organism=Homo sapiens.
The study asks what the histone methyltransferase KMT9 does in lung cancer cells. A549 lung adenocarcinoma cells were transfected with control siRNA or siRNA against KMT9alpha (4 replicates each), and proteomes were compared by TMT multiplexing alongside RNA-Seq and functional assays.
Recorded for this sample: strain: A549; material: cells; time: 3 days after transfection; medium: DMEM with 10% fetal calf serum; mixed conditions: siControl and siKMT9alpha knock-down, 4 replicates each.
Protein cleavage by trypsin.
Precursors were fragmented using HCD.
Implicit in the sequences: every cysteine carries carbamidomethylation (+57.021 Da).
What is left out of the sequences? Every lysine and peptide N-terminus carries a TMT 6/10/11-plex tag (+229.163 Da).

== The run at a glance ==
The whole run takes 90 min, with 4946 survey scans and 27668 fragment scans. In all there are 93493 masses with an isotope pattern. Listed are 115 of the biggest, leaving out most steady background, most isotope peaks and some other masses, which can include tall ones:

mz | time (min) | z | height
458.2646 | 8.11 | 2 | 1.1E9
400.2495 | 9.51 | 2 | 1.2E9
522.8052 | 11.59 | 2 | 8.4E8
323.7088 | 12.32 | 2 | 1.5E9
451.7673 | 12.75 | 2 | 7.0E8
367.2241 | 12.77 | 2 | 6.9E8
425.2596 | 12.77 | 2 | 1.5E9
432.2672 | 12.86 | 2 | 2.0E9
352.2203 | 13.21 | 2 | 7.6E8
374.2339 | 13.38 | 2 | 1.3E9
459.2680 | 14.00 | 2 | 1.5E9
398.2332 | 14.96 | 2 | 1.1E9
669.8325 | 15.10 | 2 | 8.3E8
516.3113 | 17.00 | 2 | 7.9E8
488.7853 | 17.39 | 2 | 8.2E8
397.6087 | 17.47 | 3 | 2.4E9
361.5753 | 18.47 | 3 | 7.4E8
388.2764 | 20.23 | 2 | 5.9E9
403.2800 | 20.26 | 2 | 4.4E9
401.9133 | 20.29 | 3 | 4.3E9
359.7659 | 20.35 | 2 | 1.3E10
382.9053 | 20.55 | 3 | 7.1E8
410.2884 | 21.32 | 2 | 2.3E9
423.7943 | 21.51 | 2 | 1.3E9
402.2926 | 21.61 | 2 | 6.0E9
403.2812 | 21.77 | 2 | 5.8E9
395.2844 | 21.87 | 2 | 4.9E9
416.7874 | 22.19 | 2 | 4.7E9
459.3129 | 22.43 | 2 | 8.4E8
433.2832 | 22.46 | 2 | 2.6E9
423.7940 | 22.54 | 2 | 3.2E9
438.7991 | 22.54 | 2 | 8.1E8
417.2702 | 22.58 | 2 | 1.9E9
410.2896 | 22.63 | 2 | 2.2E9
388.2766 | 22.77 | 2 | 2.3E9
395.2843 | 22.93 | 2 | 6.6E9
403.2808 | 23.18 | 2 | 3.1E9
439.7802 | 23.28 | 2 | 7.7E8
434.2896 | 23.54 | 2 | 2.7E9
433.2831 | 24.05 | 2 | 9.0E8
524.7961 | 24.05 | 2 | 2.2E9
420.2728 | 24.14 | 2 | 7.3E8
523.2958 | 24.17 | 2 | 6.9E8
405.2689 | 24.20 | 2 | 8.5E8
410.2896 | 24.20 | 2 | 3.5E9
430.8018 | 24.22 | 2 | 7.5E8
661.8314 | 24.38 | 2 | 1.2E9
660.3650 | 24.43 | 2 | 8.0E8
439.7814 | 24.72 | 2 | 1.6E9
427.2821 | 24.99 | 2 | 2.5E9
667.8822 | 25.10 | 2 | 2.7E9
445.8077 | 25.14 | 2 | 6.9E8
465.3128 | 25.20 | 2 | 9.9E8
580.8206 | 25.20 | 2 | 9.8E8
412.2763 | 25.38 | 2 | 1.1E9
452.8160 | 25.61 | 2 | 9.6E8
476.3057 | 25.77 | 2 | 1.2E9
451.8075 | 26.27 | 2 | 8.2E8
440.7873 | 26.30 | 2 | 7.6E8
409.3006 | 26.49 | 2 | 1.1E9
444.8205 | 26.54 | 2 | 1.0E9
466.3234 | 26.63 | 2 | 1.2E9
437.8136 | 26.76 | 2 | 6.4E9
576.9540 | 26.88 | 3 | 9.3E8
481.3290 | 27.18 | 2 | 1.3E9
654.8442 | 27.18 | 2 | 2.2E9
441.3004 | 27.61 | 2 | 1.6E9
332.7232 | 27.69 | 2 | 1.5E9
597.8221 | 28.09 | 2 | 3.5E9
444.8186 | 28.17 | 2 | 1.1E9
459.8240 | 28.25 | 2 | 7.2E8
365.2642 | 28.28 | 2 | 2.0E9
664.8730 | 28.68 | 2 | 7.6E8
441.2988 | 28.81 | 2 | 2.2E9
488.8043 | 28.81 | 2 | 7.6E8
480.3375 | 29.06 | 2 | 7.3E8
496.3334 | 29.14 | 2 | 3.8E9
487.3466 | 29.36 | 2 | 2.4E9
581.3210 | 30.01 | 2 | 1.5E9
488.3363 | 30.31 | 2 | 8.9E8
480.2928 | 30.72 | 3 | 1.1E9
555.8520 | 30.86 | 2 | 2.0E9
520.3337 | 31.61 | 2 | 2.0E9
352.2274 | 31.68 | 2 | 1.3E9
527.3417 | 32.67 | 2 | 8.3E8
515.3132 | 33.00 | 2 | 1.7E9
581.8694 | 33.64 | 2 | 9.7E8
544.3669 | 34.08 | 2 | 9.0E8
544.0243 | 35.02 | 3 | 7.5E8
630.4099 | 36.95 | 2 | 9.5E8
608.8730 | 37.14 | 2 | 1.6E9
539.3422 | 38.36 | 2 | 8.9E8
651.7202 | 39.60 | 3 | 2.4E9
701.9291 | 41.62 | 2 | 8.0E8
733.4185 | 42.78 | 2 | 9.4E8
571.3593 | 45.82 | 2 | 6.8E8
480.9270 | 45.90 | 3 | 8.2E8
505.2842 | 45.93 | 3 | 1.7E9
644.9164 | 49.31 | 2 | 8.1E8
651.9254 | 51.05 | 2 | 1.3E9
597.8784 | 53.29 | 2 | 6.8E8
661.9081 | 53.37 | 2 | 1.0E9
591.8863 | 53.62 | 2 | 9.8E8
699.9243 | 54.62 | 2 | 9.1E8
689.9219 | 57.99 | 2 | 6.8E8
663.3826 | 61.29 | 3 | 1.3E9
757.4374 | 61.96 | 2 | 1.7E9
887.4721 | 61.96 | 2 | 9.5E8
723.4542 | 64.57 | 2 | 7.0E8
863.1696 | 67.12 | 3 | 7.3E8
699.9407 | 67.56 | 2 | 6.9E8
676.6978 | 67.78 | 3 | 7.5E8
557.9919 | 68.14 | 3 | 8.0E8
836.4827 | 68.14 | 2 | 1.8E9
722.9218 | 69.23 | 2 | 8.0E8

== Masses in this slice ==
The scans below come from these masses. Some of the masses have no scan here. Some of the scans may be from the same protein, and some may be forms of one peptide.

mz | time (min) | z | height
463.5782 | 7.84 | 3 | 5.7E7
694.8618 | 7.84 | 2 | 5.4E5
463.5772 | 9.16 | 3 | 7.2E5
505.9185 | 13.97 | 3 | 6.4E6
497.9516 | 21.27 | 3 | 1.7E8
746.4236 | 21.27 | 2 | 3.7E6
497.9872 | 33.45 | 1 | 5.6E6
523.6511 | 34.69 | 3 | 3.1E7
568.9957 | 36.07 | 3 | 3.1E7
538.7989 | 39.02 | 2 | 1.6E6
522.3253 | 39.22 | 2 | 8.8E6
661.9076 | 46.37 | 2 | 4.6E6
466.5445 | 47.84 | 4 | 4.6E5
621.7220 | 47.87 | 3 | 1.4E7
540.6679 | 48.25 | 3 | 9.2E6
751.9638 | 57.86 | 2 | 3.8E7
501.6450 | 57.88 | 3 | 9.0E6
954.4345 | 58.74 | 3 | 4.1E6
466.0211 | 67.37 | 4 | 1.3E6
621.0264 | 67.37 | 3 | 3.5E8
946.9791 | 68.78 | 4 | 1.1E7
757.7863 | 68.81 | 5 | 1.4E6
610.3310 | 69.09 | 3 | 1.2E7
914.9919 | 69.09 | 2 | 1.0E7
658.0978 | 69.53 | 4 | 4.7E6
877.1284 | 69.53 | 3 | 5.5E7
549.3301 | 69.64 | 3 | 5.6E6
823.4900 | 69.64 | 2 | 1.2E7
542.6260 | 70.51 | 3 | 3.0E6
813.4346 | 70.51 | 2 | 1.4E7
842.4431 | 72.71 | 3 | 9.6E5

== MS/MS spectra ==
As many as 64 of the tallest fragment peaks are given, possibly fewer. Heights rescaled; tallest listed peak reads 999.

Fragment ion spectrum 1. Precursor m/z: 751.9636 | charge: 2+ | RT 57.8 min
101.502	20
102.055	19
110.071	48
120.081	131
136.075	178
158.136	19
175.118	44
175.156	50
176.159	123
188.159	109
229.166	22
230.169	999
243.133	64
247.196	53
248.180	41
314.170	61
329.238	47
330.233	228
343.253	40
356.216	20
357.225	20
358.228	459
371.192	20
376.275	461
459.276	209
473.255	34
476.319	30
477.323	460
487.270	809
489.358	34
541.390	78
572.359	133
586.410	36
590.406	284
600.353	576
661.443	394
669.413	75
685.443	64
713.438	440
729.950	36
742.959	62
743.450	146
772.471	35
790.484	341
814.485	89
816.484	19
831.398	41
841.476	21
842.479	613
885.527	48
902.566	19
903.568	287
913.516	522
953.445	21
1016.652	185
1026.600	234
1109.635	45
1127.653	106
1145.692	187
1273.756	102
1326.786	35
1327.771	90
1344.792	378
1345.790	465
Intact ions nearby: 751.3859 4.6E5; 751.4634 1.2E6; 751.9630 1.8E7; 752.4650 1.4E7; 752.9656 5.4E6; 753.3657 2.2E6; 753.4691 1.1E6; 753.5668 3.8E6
Top hit: QELLEALTK 99%
Peak annotations:
376.275 → y1
477.323 → y2
590.406 → y3
661.443 → y4
790.484 → y5
903.568 → y6
1016.652 → y7
1145.692 → y8
358.228 → b1
487.270 → b2
600.353 → b3
713.438 → b4
842.479 → b5
913.516 → b6
1026.600 → b7
1127.653 → b8
772.471 → y5-H2O
1109.635 → b8-H2O
330.233 → a1
459.276 → a2
572.359 → a3
685.443 → a4
814.485 → a5
885.527 → a6
742.959 → precursor-H2O++
743.450 → precursor-NH3++
243.133 → int EL
314.170 → int LEA
356.216 → int ELL
102.055 → Imm-E
230.169 → cleaved tag

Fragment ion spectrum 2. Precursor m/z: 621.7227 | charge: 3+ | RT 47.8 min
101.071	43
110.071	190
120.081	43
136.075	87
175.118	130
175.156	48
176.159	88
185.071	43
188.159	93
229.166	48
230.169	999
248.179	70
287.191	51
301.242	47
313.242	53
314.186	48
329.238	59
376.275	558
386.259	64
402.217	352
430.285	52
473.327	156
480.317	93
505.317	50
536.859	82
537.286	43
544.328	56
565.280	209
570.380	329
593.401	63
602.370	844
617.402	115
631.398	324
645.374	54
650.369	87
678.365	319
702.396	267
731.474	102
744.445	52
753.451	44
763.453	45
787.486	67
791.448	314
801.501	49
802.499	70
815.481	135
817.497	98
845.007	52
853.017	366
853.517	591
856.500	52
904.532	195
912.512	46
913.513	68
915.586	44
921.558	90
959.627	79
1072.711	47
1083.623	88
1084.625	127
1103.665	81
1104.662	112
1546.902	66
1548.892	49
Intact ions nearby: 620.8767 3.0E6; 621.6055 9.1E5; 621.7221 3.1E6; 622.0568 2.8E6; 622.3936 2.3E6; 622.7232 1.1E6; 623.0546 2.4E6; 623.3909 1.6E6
Top hit: GDYLLLKPEK 99%
Peak annotations:
376.275 → y1
505.317 → y2
602.370 → y3
959.627 → y4
480.317 → y4++
1072.711 → y5
536.859 → y5++
593.401 → y6++
731.474 → y8++
287.191 → b1
402.217 → b2
565.280 → b3
678.365 → b4
791.448 → b5
904.532 → b6
631.398 → b7++
744.445 → b9++
537.286 → a3
650.369 → a4
763.453 → a5
136.075 → Imm-Y
230.169 → cleaved tag

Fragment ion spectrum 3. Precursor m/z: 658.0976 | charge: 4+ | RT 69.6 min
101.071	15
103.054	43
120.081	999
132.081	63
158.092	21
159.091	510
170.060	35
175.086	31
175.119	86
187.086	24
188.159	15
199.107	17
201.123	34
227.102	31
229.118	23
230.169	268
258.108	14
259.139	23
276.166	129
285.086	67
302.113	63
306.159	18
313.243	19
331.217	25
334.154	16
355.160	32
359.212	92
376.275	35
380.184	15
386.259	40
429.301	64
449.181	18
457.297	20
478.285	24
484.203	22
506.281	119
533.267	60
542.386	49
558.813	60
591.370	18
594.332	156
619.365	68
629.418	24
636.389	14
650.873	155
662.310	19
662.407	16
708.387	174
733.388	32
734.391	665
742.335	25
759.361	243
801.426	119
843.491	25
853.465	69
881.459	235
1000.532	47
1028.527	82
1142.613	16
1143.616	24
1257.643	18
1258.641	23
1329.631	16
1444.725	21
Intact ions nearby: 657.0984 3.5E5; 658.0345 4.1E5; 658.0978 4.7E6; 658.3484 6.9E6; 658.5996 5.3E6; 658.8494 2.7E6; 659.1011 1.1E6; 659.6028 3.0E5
Top hit: EFLDFFWDIAKPEQETR 99%
Peak annotations:
175.119 → y1
276.166 → y2
533.267 → y4
662.310 → y5
759.361 → y6
380.184 → y6++
558.813 → y7++
594.332 → y8++
650.873 → y9++
708.387 → y10++
801.426 → y11++
359.212 → b1
506.281 → b2
619.365 → b3
734.391 → b4
881.459 → b5
1028.527 → b6
1329.631 → b8
158.092 → y1-NH3
259.139 → y2-NH3
742.335 → y6-NH3
331.217 → a1
478.285 → a2
591.370 → a3
853.465 → a5
1000.532 → a6
199.107 → int PE-CO
201.123 → int LD-CO
227.102 → int PE
229.118 → int LD
258.108 → int EQ
302.113 → int WD
306.159 → int FW-CO
334.154 → int FW
355.160 → int PEQ
429.301 → int AK
449.181 → int FWD
484.203 → int PEQE
542.386 → int IAK
101.071 → Imm-Q
120.081 → Imm-F
159.091 → Imm-W
230.169 → cleaved tag

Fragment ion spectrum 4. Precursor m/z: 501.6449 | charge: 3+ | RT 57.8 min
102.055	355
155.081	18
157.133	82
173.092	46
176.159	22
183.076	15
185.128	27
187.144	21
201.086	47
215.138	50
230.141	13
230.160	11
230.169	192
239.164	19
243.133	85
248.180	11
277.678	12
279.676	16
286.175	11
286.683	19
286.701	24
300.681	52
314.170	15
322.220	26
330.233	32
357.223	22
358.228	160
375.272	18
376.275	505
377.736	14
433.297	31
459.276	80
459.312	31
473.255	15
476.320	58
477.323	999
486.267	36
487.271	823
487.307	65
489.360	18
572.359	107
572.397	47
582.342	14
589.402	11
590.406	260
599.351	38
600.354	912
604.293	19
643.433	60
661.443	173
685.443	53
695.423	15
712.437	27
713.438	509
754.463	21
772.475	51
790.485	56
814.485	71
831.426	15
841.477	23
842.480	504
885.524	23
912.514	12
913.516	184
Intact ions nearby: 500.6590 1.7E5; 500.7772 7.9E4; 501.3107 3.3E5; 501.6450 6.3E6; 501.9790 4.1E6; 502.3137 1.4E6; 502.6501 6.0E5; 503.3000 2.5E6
Same neutral mass as scan 1, at another charge and at about the same time. Recurring here: scan 1's b4, b5, b6, y1, y2, y3, y4 and y5.
Top hit: QELLEALTK 99%
Peak annotations:
376.275 → y1
477.323 → y2
239.164 → y2++
590.406 → y3
661.443 → y4
790.485 → y5
358.228 → b1
487.271 → b2
600.354 → b3
713.438 → b4
842.480 → b5
913.516 → b6
459.312 → y2-H2O
230.160 → y2-H2O++
572.397 → y3-H2O
286.701 → y3-H2O++
643.433 → y4-H2O
322.220 → y4-H2O++
772.475 → y5-H2O
582.342 → b3-H2O
695.423 → b4-H2O
330.233 → a1
459.276 → a2
572.359 → a3
685.443 → a4
814.485 → a5
885.524 → a6
157.133 → int AL-CO
173.092 → int EA-CO
183.076 → int EA-H2O
185.128 → int AL
187.144 → int LT-CO
201.086 → int EA
215.138 → int LT
243.133 → int EL
286.175 → int ALT
314.170 → int LEA
102.055 → Imm-E
230.169 → cleaved tag

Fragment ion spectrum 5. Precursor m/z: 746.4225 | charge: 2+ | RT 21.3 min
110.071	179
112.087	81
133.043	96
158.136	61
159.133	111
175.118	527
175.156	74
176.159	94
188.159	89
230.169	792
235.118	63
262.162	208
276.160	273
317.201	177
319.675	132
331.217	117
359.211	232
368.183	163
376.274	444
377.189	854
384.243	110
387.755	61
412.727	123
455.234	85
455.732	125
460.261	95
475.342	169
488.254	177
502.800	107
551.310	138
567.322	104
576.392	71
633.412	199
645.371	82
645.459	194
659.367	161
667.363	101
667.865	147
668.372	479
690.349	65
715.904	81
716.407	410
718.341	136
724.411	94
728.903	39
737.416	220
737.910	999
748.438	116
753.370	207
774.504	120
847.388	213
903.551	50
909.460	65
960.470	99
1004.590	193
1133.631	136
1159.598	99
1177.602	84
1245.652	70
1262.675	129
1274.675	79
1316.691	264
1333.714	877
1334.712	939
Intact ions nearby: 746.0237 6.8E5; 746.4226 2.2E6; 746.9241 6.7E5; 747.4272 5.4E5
Top hit: EETEELKR 99%
Peak annotations:
175.118 → y1
645.459 → y3
774.504 → y4
387.755 → y4++
903.551 → y5
1004.590 → y6
502.800 → y6++
1133.631 → y7
567.322 → y7++
359.211 → b1
488.254 → b2
718.341 → b4
847.388 → b5
960.470 → b6
659.367 → b7++
331.217 → a1
460.261 → a2
690.349 → a4
737.416 → precursor-H2O++
737.910 → precursor-NH3++
112.087 → Imm-R-NH3
230.169 → cleaved tag

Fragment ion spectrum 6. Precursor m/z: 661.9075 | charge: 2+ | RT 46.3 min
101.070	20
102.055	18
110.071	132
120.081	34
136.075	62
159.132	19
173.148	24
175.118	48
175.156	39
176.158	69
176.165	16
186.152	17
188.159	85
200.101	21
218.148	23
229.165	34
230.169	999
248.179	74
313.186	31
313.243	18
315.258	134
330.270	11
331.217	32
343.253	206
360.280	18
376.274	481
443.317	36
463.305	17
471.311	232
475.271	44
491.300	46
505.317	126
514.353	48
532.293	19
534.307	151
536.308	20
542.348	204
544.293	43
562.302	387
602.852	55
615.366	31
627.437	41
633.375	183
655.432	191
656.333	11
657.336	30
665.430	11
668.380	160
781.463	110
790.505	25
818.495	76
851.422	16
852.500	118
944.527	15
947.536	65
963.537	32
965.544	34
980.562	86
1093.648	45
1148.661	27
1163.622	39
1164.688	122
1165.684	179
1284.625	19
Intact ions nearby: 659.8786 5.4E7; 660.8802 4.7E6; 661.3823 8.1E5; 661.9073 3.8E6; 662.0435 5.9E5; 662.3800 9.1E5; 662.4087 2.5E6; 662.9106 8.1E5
Top hit: LQALYEK 99%
Peak annotations:
376.274 → y1
505.317 → y2
668.380 → y3
781.463 → y4
852.500 → y5
980.562 → y6
343.253 → b1
471.311 → b2
542.348 → b3
655.432 → b4
818.495 → b5
947.536 → b6
963.537 → y6-NH3
315.258 → a1
443.317 → a2
514.353 → a3
627.437 → a4
790.505 → a5
200.101 → int QA
313.186 → int QAL
101.070 → Imm-Q
102.055 → Imm-E
136.075 → Imm-Y
230.169 → cleaved tag

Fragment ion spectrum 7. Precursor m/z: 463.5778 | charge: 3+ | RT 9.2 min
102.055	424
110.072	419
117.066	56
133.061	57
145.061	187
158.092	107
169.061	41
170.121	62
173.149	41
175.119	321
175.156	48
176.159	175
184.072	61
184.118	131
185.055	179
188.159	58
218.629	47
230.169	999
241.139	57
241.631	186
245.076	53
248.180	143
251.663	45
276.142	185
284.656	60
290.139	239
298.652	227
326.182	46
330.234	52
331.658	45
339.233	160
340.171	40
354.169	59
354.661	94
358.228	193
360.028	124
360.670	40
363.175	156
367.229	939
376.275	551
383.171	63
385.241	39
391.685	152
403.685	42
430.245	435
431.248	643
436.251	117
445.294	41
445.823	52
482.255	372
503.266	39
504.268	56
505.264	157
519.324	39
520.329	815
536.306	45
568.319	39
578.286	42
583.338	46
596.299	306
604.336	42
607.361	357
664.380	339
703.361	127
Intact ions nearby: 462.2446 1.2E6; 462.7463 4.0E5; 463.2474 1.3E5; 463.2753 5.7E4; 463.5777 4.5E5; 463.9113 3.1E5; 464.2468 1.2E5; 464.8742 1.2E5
Top hit: HDNEGSGSK 99%
Peak annotations:
376.275 → y1
520.329 → y3
607.361 → y4
664.380 → y5
367.229 → b1
184.118 → b1++
482.255 → b2
241.631 → b2++
596.299 → b3
298.652 → b3++
363.175 → b4++
391.685 → b5++
445.294 → y2-H2O
251.663 → y3-H2O++
578.286 → b3-H2O
290.139 → b3-NH3++
354.169 → b4-H2O++
354.661 → b4-NH3++
383.171 → b5-NH3++
339.233 → a1
117.066 → int GS-CO
145.061 → int GS
102.055 → Imm-E
110.072 → Imm-H
230.169 → cleaved tag

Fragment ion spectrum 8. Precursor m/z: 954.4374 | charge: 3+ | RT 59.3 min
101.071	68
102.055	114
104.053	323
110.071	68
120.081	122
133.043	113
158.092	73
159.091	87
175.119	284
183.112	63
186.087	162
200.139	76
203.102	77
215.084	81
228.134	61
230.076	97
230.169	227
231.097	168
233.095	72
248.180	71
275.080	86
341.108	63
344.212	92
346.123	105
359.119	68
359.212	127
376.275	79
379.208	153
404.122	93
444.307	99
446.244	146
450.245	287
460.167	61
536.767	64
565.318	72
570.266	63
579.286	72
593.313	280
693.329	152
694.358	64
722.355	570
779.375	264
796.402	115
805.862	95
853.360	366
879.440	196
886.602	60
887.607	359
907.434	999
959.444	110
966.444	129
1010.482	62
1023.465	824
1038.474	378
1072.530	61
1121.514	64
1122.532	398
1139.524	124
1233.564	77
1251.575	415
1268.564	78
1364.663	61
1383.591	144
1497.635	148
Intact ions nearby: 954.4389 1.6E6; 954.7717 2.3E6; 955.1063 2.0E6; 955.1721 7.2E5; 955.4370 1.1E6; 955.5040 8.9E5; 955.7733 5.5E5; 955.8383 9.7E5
Top hit: ESFEGQMTEDNIEVGICNEAGFR 99%
Peak annotations:
175.119 → y1
379.208 → y3
450.245 → y4
579.286 → y5
693.329 → y6
853.360 → y7
966.444 → y8
1023.465 → y9
1122.532 → y10
1251.575 → y11
1364.663 → y12
359.212 → b1
446.244 → b2
593.313 → b3
722.355 → b4
779.375 → b5
907.434 → b6
1038.474 → b7
1139.524 → b8
1268.564 → b9
1383.591 → b10
1497.635 → b11
158.092 → y1-NH3
1233.564 → y11-H2O
1121.514 → b8-H2O
565.318 → a3
694.358 → a4
879.440 → a6
1010.482 → a7
186.087 → int GQ
200.139 → int NI-CO
203.102 → int TE-CO
215.084 → int MT-H2O
228.134 → int NI
230.076 → int DN
231.097 → int TE
233.095 → int MT
275.080 → int CN
341.108 → int EDN-H2O
346.123 → int TED
359.119 → int EDN
404.122 → int CNE
460.167 → int TEDN
101.071 → Imm-Q
102.055 → Imm-E
104.053 → Imm-M
120.081 → Imm-F
133.043 → Imm-C(cam)
230.169 → cleaved tag

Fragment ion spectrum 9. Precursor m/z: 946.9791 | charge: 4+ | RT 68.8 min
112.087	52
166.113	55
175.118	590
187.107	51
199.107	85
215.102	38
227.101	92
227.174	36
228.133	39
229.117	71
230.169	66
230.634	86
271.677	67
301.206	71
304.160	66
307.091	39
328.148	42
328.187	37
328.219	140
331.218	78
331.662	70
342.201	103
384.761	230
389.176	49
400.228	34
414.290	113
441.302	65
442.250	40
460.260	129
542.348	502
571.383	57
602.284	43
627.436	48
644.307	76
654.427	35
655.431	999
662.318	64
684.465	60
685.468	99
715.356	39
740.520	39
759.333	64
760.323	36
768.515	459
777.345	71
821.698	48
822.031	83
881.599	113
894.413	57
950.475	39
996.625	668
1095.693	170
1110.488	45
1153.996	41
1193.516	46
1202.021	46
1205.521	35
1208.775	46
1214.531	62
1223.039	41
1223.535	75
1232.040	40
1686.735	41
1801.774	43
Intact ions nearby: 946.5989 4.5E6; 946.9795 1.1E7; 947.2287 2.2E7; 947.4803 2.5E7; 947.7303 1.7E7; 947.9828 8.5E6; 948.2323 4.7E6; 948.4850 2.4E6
Top hit: ALQLILDVLNPETSEDENDRVVVTDDSDERR 99%
Peak annotations:
175.118 → y1
331.218 → y2
166.113 → y2++
460.260 → y3
230.634 → y3++
662.318 → y5
331.662 → y5++
777.345 → y6
389.176 → y6++
602.284 → y15+++
1232.040 → y21++
821.698 → y21+++
301.206 → b1
414.290 → b2
542.348 → b3
655.431 → b4
768.515 → b5
881.599 → b6
996.625 → b7
1095.693 → b8
1208.775 → b9
442.250 → y3-H2O
644.307 → y5-H2O
759.333 → y6-H2O
760.323 → y6-NH3
715.356 → y12-NH3++
894.413 → y15-NH3++
1110.488 → y19-NH3++
1223.039 → y21-H2O++
1223.535 → y21-NH3++
627.436 → a4
740.520 → a5
187.107 → int DV-CO
199.107 → int PE-CO
215.102 → int DV
227.101 → int PE
227.174 → int LI
228.133 → int LN
229.117 → int LD
328.148 → int PET
328.187 → int LDV
342.201 → int ILD
112.087 → Imm-R-NH3
230.169 → cleaved tag
822.031 → y21+++ isotope

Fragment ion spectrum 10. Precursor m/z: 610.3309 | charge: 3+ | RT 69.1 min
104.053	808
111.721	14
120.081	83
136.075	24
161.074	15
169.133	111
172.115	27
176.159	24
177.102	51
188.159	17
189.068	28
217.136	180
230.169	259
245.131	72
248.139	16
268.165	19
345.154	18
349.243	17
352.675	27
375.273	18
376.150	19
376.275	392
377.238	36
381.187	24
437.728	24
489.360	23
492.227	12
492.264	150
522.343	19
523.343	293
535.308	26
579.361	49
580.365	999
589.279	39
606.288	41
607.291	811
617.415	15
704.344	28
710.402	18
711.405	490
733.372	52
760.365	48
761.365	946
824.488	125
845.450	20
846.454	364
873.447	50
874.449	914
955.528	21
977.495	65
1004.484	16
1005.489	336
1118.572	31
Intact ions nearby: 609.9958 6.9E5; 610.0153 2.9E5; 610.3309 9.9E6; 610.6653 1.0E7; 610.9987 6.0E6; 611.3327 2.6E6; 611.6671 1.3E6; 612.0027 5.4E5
Top hit: FDDPGLMLMGFK 99%
Peak annotations:
376.275 → y1
523.343 → y2
580.365 → y3
711.405 → y4
824.488 → y5
955.528 → y6
377.238 → b1
492.264 → b2
607.291 → b3
704.344 → b4
761.365 → b5
874.449 → b6
1005.489 → b7
1118.572 → b8
589.279 → b3-H2O
349.243 → a1
733.372 → a5
846.454 → a6
977.495 → a7
161.074 → int MG-CO
189.068 → int MG
217.136 → int LM-CO
245.131 → int LM
268.165 → int PGL
104.053 → Imm-M
120.081 → Imm-F
230.169 → cleaved tag

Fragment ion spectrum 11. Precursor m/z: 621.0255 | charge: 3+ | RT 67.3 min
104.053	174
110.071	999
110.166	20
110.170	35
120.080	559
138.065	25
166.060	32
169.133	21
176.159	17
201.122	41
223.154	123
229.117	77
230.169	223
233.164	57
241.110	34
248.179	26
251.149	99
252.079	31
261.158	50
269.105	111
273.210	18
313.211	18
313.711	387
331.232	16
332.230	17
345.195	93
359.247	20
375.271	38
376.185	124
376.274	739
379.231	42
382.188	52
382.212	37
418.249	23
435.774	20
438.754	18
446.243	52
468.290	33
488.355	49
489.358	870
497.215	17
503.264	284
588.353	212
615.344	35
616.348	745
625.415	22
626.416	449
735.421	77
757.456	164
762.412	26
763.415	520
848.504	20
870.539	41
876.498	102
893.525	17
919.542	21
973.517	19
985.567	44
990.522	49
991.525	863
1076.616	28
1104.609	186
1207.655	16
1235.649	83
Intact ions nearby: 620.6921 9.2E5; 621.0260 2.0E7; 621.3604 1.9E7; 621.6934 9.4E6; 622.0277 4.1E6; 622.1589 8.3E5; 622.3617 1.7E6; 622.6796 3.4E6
Top hit: DTGIFLDLMHLK 99%
Peak annotations:
376.274 → y1
489.358 → y2
626.416 → y3
313.711 → y3++
757.456 → y4
379.231 → y4++
870.539 → y5
435.774 → y5++
985.567 → y6
345.195 → b1
446.243 → b2
503.264 → b3
616.348 → b4
763.415 → b5
876.498 → b6
991.525 → b7
1104.609 → b8
1235.649 → b9
359.247 → y1-NH3
973.517 → b7-H2O
418.249 → a2
588.353 → a4
735.421 → a5
848.504 → a6
1076.616 → a8
1207.655 → a9
615.344 → precursor-NH3+++
201.122 → int LD-CO
223.154 → int HL-CO
229.117 → int LD
233.164 → int IF-CO
241.110 → int MH-CO
251.149 → int HL
261.158 → int IF
269.105 → int MH
376.185 → int FLD
382.188 → int LMH
497.215 → int DLMH
104.053 → Imm-M
110.071 → Imm-H
120.080 → Imm-F
230.169 → cleaved tag

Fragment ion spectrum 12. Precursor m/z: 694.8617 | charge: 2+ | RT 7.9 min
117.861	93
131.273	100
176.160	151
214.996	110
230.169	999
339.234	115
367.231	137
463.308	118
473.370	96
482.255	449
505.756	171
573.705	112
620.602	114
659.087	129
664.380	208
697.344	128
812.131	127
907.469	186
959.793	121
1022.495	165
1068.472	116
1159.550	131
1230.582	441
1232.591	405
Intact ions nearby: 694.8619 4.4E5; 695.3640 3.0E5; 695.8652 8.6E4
The same neutral mass as scan 7, at another charge. Shared peaks include scan 7's b1, b2 and y5.
Top hit: HDNEGSGSK 98%
Peak annotations:
463.308 → y2
664.380 → y5
907.469 → y7
1022.495 → y8
367.231 → b1
482.255 → b2
339.234 → a1
230.169 → cleaved tag

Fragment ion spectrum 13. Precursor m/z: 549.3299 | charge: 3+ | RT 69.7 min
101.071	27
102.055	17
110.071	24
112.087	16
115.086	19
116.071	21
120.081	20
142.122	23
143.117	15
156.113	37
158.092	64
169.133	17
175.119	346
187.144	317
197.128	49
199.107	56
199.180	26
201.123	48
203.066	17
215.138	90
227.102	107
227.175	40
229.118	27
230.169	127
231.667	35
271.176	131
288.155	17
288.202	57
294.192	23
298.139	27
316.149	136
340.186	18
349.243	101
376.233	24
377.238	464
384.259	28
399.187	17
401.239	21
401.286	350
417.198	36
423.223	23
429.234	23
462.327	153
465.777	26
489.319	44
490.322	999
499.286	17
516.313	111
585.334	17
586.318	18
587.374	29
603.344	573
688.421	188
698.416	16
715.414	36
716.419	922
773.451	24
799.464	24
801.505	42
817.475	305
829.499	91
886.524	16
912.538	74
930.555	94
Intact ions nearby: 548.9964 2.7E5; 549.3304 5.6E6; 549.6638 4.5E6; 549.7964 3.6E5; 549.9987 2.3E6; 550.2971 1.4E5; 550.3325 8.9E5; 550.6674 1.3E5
Top hit: FIPEITISDILR 99%
Peak annotations:
175.119 → y1
288.202 → y2
401.286 → y3
516.313 → y4
603.344 → y5
817.475 → y7
377.238 → b1
490.322 → b2
587.374 → b3
716.419 → b4
829.499 → b5
930.555 → b6
158.092 → y1-NH3
271.176 → y2-NH3
384.259 → y3-NH3
499.286 → y4-NH3
585.334 → y5-H2O
586.318 → y5-NH3
799.464 → y7-H2O
912.538 → b6-H2O
349.243 → a1
462.327 → a2
688.421 → a4
801.505 → a5
187.144 → int IT-CO
197.128 → int IT-H2O
199.107 → int PE-CO
199.180 → int IL-CO
201.123 → int IS
203.066 → int SD
215.138 → int IT
227.102 → int PE
227.175 → int IL
229.118 → int DI
298.139 → int ISD-H2O
316.149 → int ISD
340.186 → int IPE
417.198 → int TISD
429.234 → int ISDI
102.055 → Imm-E
112.087 → Imm-R-NH3
120.081 → Imm-F
230.169 → cleaved tag

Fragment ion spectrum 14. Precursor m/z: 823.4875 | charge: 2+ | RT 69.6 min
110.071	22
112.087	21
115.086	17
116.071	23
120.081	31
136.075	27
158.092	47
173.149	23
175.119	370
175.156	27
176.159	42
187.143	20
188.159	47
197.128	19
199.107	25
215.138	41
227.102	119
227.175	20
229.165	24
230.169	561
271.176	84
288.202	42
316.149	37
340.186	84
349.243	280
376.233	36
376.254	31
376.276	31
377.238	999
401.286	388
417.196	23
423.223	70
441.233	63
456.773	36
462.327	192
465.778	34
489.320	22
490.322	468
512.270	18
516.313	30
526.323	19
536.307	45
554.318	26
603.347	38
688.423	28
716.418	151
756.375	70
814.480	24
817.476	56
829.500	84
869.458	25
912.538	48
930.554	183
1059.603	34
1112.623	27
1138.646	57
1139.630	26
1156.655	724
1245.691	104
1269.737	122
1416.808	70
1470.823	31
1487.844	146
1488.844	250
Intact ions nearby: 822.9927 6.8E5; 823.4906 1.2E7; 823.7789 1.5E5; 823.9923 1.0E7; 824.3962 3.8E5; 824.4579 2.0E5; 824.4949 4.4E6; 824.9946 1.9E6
The same neutral mass as scan 13, in a different charge state and at about the same time. The peaks in common include scan 13's b5, b6, y1, y2, y3, y4, y5 and y7.
Top hit: FIPEITISDILR 99%
Peak annotations:
175.119 → y1
288.202 → y2
401.286 → y3
516.313 → y4
603.347 → y5
817.476 → y7
1059.603 → y9
1156.655 → y10
1269.737 → y11
377.238 → b1
490.322 → b2
716.418 → b4
829.500 → b5
930.554 → b6
1245.691 → b9
158.092 → y1-NH3
271.176 → y2-NH3
1138.646 → y10-H2O
1139.630 → y10-NH3
912.538 → b6-H2O
349.243 → a1
462.327 → a2
688.423 → a4
814.480 → precursor-H2O++
187.143 → int IT-CO
197.128 → int IT-H2O
199.107 → int PE-CO
215.138 → int IT
227.102 → int PE
227.175 → int IL
316.149 → int ISD
340.186 → int IPE
417.196 → int TISD
441.233 → int PEIT
554.318 → int PEITI
112.087 → Imm-R-NH3
120.081 → Imm-F
230.169 → cleaved tag

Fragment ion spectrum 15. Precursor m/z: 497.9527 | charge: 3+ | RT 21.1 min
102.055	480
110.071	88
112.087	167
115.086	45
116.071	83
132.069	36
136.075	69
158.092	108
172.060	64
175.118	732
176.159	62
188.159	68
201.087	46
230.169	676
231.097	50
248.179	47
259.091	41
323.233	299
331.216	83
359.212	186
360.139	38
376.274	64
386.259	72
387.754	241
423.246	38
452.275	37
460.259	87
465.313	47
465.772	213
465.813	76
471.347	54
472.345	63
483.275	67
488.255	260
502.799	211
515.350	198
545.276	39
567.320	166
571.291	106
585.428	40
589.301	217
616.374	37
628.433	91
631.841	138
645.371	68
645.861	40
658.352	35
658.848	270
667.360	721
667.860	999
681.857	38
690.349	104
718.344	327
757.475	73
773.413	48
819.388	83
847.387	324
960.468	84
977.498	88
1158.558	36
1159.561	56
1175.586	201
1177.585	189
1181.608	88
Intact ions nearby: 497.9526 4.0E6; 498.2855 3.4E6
The same neutral mass as scan 5, in a different charge state and at about the same time. The peaks in common include scan 5's b2, b4, b5, b6, y1, y4++, y6++ and y7++.
Top hit: EETEELKR 99%
Peak annotations:
175.118 → y1
323.233 → y3++
387.754 → y4++
452.275 → y5++
502.799 → y6++
567.320 → y7++
359.212 → b1
488.255 → b2
589.301 → b3
718.344 → b4
847.387 → b5
960.468 → b6
158.092 → y1-NH3
515.350 → y2-NH3
628.433 → y3-NH3
757.475 → y4-NH3
571.291 → b3-H2O
331.216 → a1
460.259 → a2
690.349 → a4
819.388 → a5
360.139 → int ETE
102.055 → Imm-E
112.087 → Imm-R-NH3
230.169 → cleaved tag

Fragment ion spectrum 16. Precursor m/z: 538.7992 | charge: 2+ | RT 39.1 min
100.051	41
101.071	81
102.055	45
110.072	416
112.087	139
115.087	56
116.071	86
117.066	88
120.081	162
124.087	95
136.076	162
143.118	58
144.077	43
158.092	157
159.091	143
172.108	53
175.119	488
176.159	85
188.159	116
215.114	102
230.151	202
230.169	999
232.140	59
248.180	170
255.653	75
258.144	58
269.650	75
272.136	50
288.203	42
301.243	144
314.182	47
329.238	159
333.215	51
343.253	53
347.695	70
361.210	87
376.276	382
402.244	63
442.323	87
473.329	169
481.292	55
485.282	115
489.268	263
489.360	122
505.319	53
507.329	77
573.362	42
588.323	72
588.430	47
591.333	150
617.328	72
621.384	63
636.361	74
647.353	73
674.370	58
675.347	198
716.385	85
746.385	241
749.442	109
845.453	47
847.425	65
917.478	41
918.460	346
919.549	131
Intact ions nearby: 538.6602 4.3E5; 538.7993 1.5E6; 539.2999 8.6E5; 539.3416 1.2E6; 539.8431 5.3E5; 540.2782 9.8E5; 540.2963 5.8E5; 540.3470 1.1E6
Top hit: MQWAVGR 99%
Peak annotations:
175.119 → y1
232.140 → y2
402.244 → y4
588.323 → y5
716.385 → y6
361.210 → b1
489.268 → b2
675.347 → b3
746.385 → b4
845.453 → b5
158.092 → y1-NH3
215.114 → y2-NH3
314.182 → y3-NH3
333.215 → a1
647.353 → a3
101.071 → Imm-Q
112.087 → Imm-R-NH3
159.091 → Imm-W
230.169 → cleaved tag

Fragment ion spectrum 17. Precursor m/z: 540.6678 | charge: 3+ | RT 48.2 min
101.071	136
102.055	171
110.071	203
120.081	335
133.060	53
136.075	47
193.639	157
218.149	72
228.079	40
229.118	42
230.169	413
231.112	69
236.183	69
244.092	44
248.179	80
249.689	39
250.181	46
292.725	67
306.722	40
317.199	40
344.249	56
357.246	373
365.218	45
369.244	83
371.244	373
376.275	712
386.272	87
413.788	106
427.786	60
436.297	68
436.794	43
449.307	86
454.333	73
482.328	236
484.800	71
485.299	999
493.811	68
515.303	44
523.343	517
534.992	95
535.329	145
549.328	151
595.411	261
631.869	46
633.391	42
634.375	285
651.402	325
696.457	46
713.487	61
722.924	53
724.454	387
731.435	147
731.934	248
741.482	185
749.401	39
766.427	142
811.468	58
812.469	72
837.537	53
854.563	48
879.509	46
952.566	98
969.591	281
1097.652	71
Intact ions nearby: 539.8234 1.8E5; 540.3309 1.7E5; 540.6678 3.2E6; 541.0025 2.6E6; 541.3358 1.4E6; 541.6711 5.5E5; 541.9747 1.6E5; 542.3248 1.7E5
Top hit: RILELDQFK 99%
Peak annotations:
376.275 → y1
523.343 → y2
651.402 → y3
766.427 → y4
879.509 → y5
386.272 → b1
193.639 → b1++
250.181 → b2++
306.722 → b3++
741.482 → b4
371.244 → b4++
854.563 → b5
427.786 → b5++
969.591 → b6
485.299 → b6++
1097.652 → b7
549.328 → b7++
633.391 → y3-H2O
634.375 → y3-NH3
749.401 → y4-NH3
482.328 → b2-NH3
595.411 → b3-NH3
724.454 → b4-NH3
837.537 → b5-NH3
952.566 → b6-NH3
713.487 → a4
534.992 → precursor-NH3+++
229.118 → int LD
244.092 → int DQ
101.071 → Imm-Q
102.055 → Imm-E
120.081 → Imm-F
230.169 → cleaved tag
535.329 → precursor-NH3+++ isotope

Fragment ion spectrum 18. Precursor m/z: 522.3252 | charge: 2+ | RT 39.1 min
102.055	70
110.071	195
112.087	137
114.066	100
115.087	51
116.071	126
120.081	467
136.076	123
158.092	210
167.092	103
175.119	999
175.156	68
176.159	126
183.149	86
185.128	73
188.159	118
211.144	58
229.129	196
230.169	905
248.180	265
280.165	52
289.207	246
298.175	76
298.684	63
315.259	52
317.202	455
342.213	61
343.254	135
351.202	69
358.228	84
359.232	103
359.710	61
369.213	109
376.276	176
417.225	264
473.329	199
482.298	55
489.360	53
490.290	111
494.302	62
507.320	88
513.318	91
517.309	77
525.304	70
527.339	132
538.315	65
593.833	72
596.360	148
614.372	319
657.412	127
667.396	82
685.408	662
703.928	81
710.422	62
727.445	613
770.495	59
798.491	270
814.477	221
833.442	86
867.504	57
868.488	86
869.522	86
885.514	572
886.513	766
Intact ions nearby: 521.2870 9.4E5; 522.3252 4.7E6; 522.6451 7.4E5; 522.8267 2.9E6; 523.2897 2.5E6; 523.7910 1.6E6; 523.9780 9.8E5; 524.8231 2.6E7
Top hit: SPLSALAR 99%
Peak annotations:
175.119 → y1
517.309 → y5
727.445 → y7
317.202 → b1
527.339 → b3
614.372 → b4
685.408 → b5
798.491 → b6
869.522 → b7
158.092 → y1-NH3
229.129 → y2-NH3
342.213 → y3-NH3
710.422 → y7-NH3
596.360 → b4-H2O
667.396 → b5-H2O
289.207 → a1
657.412 → a5
770.495 → a6
513.318 → precursor-H2O++
280.165 → int PLS-H2O
298.175 → int PLS
369.213 → int PLSA
482.298 → int PLSAL
112.087 → Imm-R-NH3
230.169 → cleaved tag

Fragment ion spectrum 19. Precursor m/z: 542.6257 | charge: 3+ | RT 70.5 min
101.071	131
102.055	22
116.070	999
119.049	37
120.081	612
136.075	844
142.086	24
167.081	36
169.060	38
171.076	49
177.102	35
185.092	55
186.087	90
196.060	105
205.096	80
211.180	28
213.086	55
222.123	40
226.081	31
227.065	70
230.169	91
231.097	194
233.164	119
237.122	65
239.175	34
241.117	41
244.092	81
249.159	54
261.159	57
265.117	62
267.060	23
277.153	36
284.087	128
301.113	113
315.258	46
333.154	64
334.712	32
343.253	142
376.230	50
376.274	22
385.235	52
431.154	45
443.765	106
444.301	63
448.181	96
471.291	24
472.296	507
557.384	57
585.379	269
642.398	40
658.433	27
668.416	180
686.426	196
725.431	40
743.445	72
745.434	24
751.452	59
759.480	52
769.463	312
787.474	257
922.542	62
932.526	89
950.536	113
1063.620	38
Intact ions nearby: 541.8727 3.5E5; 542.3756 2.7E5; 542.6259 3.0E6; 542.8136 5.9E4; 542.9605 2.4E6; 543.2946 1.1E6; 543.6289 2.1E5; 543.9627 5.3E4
Top hit: LELTTYLFGQDP 99%
Peak annotations:
116.070 → y1
231.097 → y2
343.253 → b1
472.296 → b2
585.379 → b3
686.426 → b4
787.474 → b5
950.536 → b6
1063.620 → b7
213.086 → y2-H2O
668.416 → b4-H2O
769.463 → b5-H2O
932.526 → b6-H2O
315.258 → a1
444.301 → a2
557.384 → a3
658.433 → a4
759.480 → a5
922.542 → a6
177.102 → int FG-CO
186.087 → int GQ
205.096 → int FG
233.164 → int LF-CO
237.122 → int TY-CO
244.092 → int QD
249.159 → int YL-CO
261.159 → int LF
265.117 → int TY
277.153 → int YL
301.113 → int GQD
333.154 → int FGQ
448.181 → int FGQD
101.071 → Imm-Q
102.055 → Imm-E
120.081 → Imm-F
136.075 → Imm-Y
230.169 → cleaved tag

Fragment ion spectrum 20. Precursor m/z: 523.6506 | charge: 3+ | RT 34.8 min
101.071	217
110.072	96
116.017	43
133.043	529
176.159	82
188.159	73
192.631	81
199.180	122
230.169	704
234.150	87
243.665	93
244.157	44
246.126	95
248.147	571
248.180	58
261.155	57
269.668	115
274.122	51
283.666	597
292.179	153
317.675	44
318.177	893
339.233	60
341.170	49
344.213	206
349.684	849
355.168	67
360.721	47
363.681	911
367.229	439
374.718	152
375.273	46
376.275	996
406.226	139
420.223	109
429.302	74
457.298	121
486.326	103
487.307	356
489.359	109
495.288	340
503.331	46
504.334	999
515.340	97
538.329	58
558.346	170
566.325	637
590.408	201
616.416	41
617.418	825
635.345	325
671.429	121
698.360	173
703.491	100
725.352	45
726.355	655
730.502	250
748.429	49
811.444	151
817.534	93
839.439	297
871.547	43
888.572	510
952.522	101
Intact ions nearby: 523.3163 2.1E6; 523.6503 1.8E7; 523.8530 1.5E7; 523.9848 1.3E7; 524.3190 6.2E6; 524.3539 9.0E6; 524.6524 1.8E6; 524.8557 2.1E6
Top hit: HQACLLLQK 99%
Peak annotations:
376.275 → y1
504.334 → y2
617.418 → y3
730.502 → y4
367.229 → b1
495.288 → b2
248.147 → b2++
566.325 → b3
283.666 → b3++
726.355 → b4
363.681 → b4++
839.439 → b5
420.223 → b5++
952.522 → b6
486.326 → y2-H2O
487.307 → y2-NH3
244.157 → y2-NH3++
355.168 → b4-NH3++
339.233 → a1
538.329 → a3
698.360 → a4
811.444 → a5
246.126 → int CL-CO
274.122 → int CL
101.071 → Imm-Q
110.072 → Imm-H
133.043 → Imm-C(cam)
230.169 → cleaved tag

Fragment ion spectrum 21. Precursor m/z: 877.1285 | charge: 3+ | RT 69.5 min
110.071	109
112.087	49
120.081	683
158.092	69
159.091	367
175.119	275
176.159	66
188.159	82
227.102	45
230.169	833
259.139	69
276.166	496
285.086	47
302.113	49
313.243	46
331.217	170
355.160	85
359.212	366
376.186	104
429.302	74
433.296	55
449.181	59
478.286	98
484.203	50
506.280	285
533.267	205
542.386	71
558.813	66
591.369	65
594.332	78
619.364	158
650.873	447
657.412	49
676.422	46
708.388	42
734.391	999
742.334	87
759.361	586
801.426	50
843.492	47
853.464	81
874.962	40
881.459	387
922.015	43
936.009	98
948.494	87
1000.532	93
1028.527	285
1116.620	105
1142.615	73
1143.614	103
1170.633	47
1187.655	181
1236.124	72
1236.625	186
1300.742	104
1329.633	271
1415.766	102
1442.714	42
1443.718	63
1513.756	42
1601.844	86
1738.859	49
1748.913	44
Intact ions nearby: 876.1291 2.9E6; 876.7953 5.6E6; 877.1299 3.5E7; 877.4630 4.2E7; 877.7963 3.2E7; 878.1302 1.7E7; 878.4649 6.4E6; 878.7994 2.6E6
Same neutral mass as scan 3, at another charge and at about the same time. The peaks in common include that scan's y2, y4, y6, y7++, y8++, y9++, y10++ and y11++.
Top hit: EFLDFFWDIAKPEQETR 99%
Peak annotations:
175.119 → y1
276.166 → y2
533.267 → y4
759.361 → y6
1116.620 → y7
558.813 → y7++
1187.655 → y8
594.332 → y8++
1300.742 → y9
650.873 → y9++
1415.766 → y10
708.388 → y10++
1601.844 → y11
801.426 → y11++
1748.913 → y12
874.962 → y12++
948.494 → y13++
359.212 → b1
506.280 → b2
619.364 → b3
734.391 → b4
881.459 → b5
1028.527 → b6
1329.633 → b8
1442.714 → b9
1513.756 → b10
936.009 → b11++
158.092 → y1-NH3
259.139 → y2-NH3
742.334 → y6-NH3
1170.633 → y8-NH3
331.217 → a1
478.286 → a2
591.369 → a3
853.464 → a5
1000.532 → a6
227.102 → int PE
302.113 → int WD
355.160 → int PEQ
376.186 → int FLD
429.302 → int AK
449.181 → int FWD
484.203 → int PEQE
542.386 → int IAK
657.412 → int DIAK
112.087 → Imm-R-NH3
120.081 → Imm-F
159.091 → Imm-W
230.169 → cleaved tag
1443.718 → b9 isotope

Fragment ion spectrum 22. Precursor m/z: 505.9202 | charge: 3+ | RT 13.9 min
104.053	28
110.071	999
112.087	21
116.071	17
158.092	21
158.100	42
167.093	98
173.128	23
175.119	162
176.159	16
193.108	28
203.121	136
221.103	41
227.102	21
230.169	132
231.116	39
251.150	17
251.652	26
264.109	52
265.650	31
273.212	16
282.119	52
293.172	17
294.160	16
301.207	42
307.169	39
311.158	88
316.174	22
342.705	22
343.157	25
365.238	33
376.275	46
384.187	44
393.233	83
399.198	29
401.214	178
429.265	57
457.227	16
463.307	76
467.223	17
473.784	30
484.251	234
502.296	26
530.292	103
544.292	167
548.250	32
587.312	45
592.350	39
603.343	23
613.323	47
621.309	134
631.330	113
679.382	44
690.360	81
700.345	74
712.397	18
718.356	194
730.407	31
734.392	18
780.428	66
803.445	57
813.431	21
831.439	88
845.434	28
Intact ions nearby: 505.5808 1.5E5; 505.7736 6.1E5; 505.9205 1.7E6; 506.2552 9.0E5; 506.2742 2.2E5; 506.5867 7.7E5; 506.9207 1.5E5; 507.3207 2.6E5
Top hit: AQDSSLHM[Oxidation]PER 99%
Peak annotations:
175.119 → y1
401.214 → y3
548.250 → y4
343.157 → y5++
301.207 → b1
429.265 → b2
544.292 → b3
631.330 → b4
718.356 → b5
831.439 → b6
158.092 → y1-NH3
384.187 → y3-NH3
484.251 → y4-CH4SO
621.309 → y5-CH4SO
311.158 → y5-CH4SO++
734.392 → y6-CH4SO
700.345 → b5-H2O
813.431 → b6-H2O
273.212 → a1
690.360 → a5
803.445 → a6
227.102 → int PE
251.150 → int LH
104.053 → Imm-M
110.071 → Imm-H
112.087 → Imm-R-NH3
230.169 → cleaved tag

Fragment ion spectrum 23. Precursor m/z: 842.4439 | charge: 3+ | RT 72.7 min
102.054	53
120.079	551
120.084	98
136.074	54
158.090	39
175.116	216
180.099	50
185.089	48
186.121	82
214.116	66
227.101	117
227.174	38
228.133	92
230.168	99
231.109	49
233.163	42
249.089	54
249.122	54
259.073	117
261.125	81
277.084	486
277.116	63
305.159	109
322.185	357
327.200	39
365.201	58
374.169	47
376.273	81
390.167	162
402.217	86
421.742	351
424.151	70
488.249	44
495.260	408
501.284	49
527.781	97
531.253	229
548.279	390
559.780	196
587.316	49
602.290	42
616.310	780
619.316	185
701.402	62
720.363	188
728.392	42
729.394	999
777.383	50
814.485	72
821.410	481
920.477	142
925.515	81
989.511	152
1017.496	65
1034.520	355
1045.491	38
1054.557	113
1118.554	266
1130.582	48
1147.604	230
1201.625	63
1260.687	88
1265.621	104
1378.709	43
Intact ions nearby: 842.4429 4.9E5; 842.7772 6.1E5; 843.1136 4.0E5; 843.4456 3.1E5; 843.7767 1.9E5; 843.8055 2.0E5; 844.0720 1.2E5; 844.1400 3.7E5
Top hit: GDVDILM[Oxidation]EFLLNVTTAPEFR 99%
Peak annotations:
175.116 → y1
322.185 → y2
548.279 → y4
619.316 → y5
720.363 → y6
821.410 → y7
920.477 → y8
1034.520 → y9
1147.604 → y10
1260.687 → y11
402.217 → b2
501.284 → b3
616.310 → b4
729.394 → b5
989.511 → b7
1118.554 → b8
1265.621 → b9
1378.709 → b10
158.090 → y1-NH3
305.159 → y2-NH3
531.253 → y4-NH3
602.290 → y5-NH3
1017.496 → y9-NH3
1130.582 → y10-NH3
925.515 → b7-CH4SO
1054.557 → b8-CH4SO
1201.625 → b9-CH4SO
701.402 → a5
186.121 → int NV-CO
214.116 → int NV
227.101 → int PE
227.174 → int IL
228.133 → int LN
249.089 → int M[Oxidation]E-CO
249.122 → int EF-CO
259.073 → int M[Oxidation]E-H2O
261.125 → int LM[Oxidation]
277.084 → int M[Oxidation]E
277.116 → int EF
327.200 → int LNV
374.169 → int PEF
390.167 → int LM[Oxidation]E
424.151 → int M[Oxidation]EF
102.054 → Imm-E
120.079 → Imm-F
230.168 → cleaved tag

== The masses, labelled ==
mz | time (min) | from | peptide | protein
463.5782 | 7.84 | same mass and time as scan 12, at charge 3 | HDNEGSGSK | XRCC6
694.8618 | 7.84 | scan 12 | HDNEGSGSK | XRCC6
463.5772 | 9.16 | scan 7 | HDNEGSGSK | XRCC6
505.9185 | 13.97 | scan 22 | AQDSSLHM[Oxidation]PER | MYBBP1A
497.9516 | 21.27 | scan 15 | EETEELKR | XRCC6
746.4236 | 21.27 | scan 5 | EETEELKR | XRCC6
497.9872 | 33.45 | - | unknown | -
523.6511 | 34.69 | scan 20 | HQACLLLQK | MYBBP1A
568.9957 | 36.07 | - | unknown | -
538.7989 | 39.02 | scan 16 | MQWAVGR | SIGMAR1
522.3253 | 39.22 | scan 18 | SPLSALAR | MYBBP1A
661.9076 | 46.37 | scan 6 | LQALYEK | L2HGDH
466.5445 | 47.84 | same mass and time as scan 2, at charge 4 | GDYLLLKPEK | L2HGDH
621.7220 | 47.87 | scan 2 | GDYLLLKPEK | L2HGDH
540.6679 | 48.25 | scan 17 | RILELDQFK | XRCC6
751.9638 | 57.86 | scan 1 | QELLEALTK | XRCC6
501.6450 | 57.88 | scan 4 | QELLEALTK | XRCC6
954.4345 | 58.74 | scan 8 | ESFEGQMTEDNIEVGICNEAGFR | PSMA2
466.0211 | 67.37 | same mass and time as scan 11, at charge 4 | DTGIFLDLMHLK | XRCC6
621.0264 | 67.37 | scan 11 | DTGIFLDLMHLK | XRCC6
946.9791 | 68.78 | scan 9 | ALQLILDVLNPETSEDENDRVVVTDDSDERR | MYBBP1A
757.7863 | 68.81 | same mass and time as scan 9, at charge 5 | ALQLILDVLNPETSEDENDRVVVTDDSDERR | MYBBP1A
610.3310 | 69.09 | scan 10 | FDDPGLMLMGFK | XRCC6
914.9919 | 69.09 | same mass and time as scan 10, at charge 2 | FDDPGLMLMGFK | XRCC6
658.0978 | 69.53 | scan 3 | EFLDFFWDIAKPEQETR | MYBBP1A
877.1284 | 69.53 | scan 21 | EFLDFFWDIAKPEQETR | MYBBP1A
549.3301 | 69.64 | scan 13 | FIPEITISDILR | L2HGDH
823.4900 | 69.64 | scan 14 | FIPEITISDILR | L2HGDH
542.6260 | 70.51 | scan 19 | LELTTYLFGQDP | SIGMAR1
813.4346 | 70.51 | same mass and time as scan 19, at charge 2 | LELTTYLFGQDP | SIGMAR1
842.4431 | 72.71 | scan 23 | GDVDILM[Oxidation]EFLLNVTTAPEFR | UQCRC2

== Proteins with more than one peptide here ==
- Scans 1, 4, 5, 7, 10, 11, 12, 15 and 17: 6 peptides of X-ray repair cross-complementing protein 6 (XRCC6, P12956). These scans cover residues 115-123, 195-206, 332-351, 545-553 and 597-605 of its 609 residues.
- Scans 2, 6, 13 and 14: 3 peptides of L-2-hydroxyglutarate dehydrogenase, mitochondrial (L2HGDH, Q9H9P8). These scans cover residues 149-155, 283-292 and 388-399 of its 463 residues.
- Scans 3, 9, 18, 20, 21 and 22: 5 peptides of Myb-binding protein 1A (MYBBP1A, Q9BQG0). These scans cover residues 34-50, 433-443, 685-715, 1028-1036 and 1290-1297 of its 1328 residues.
- Scans 16 and 19: 2 peptides of Sigma non-opioid intracellular receptor 1 (SIGMAR1, Q99720). These scans cover residues 1-7 and 212-223 of its 223 residues.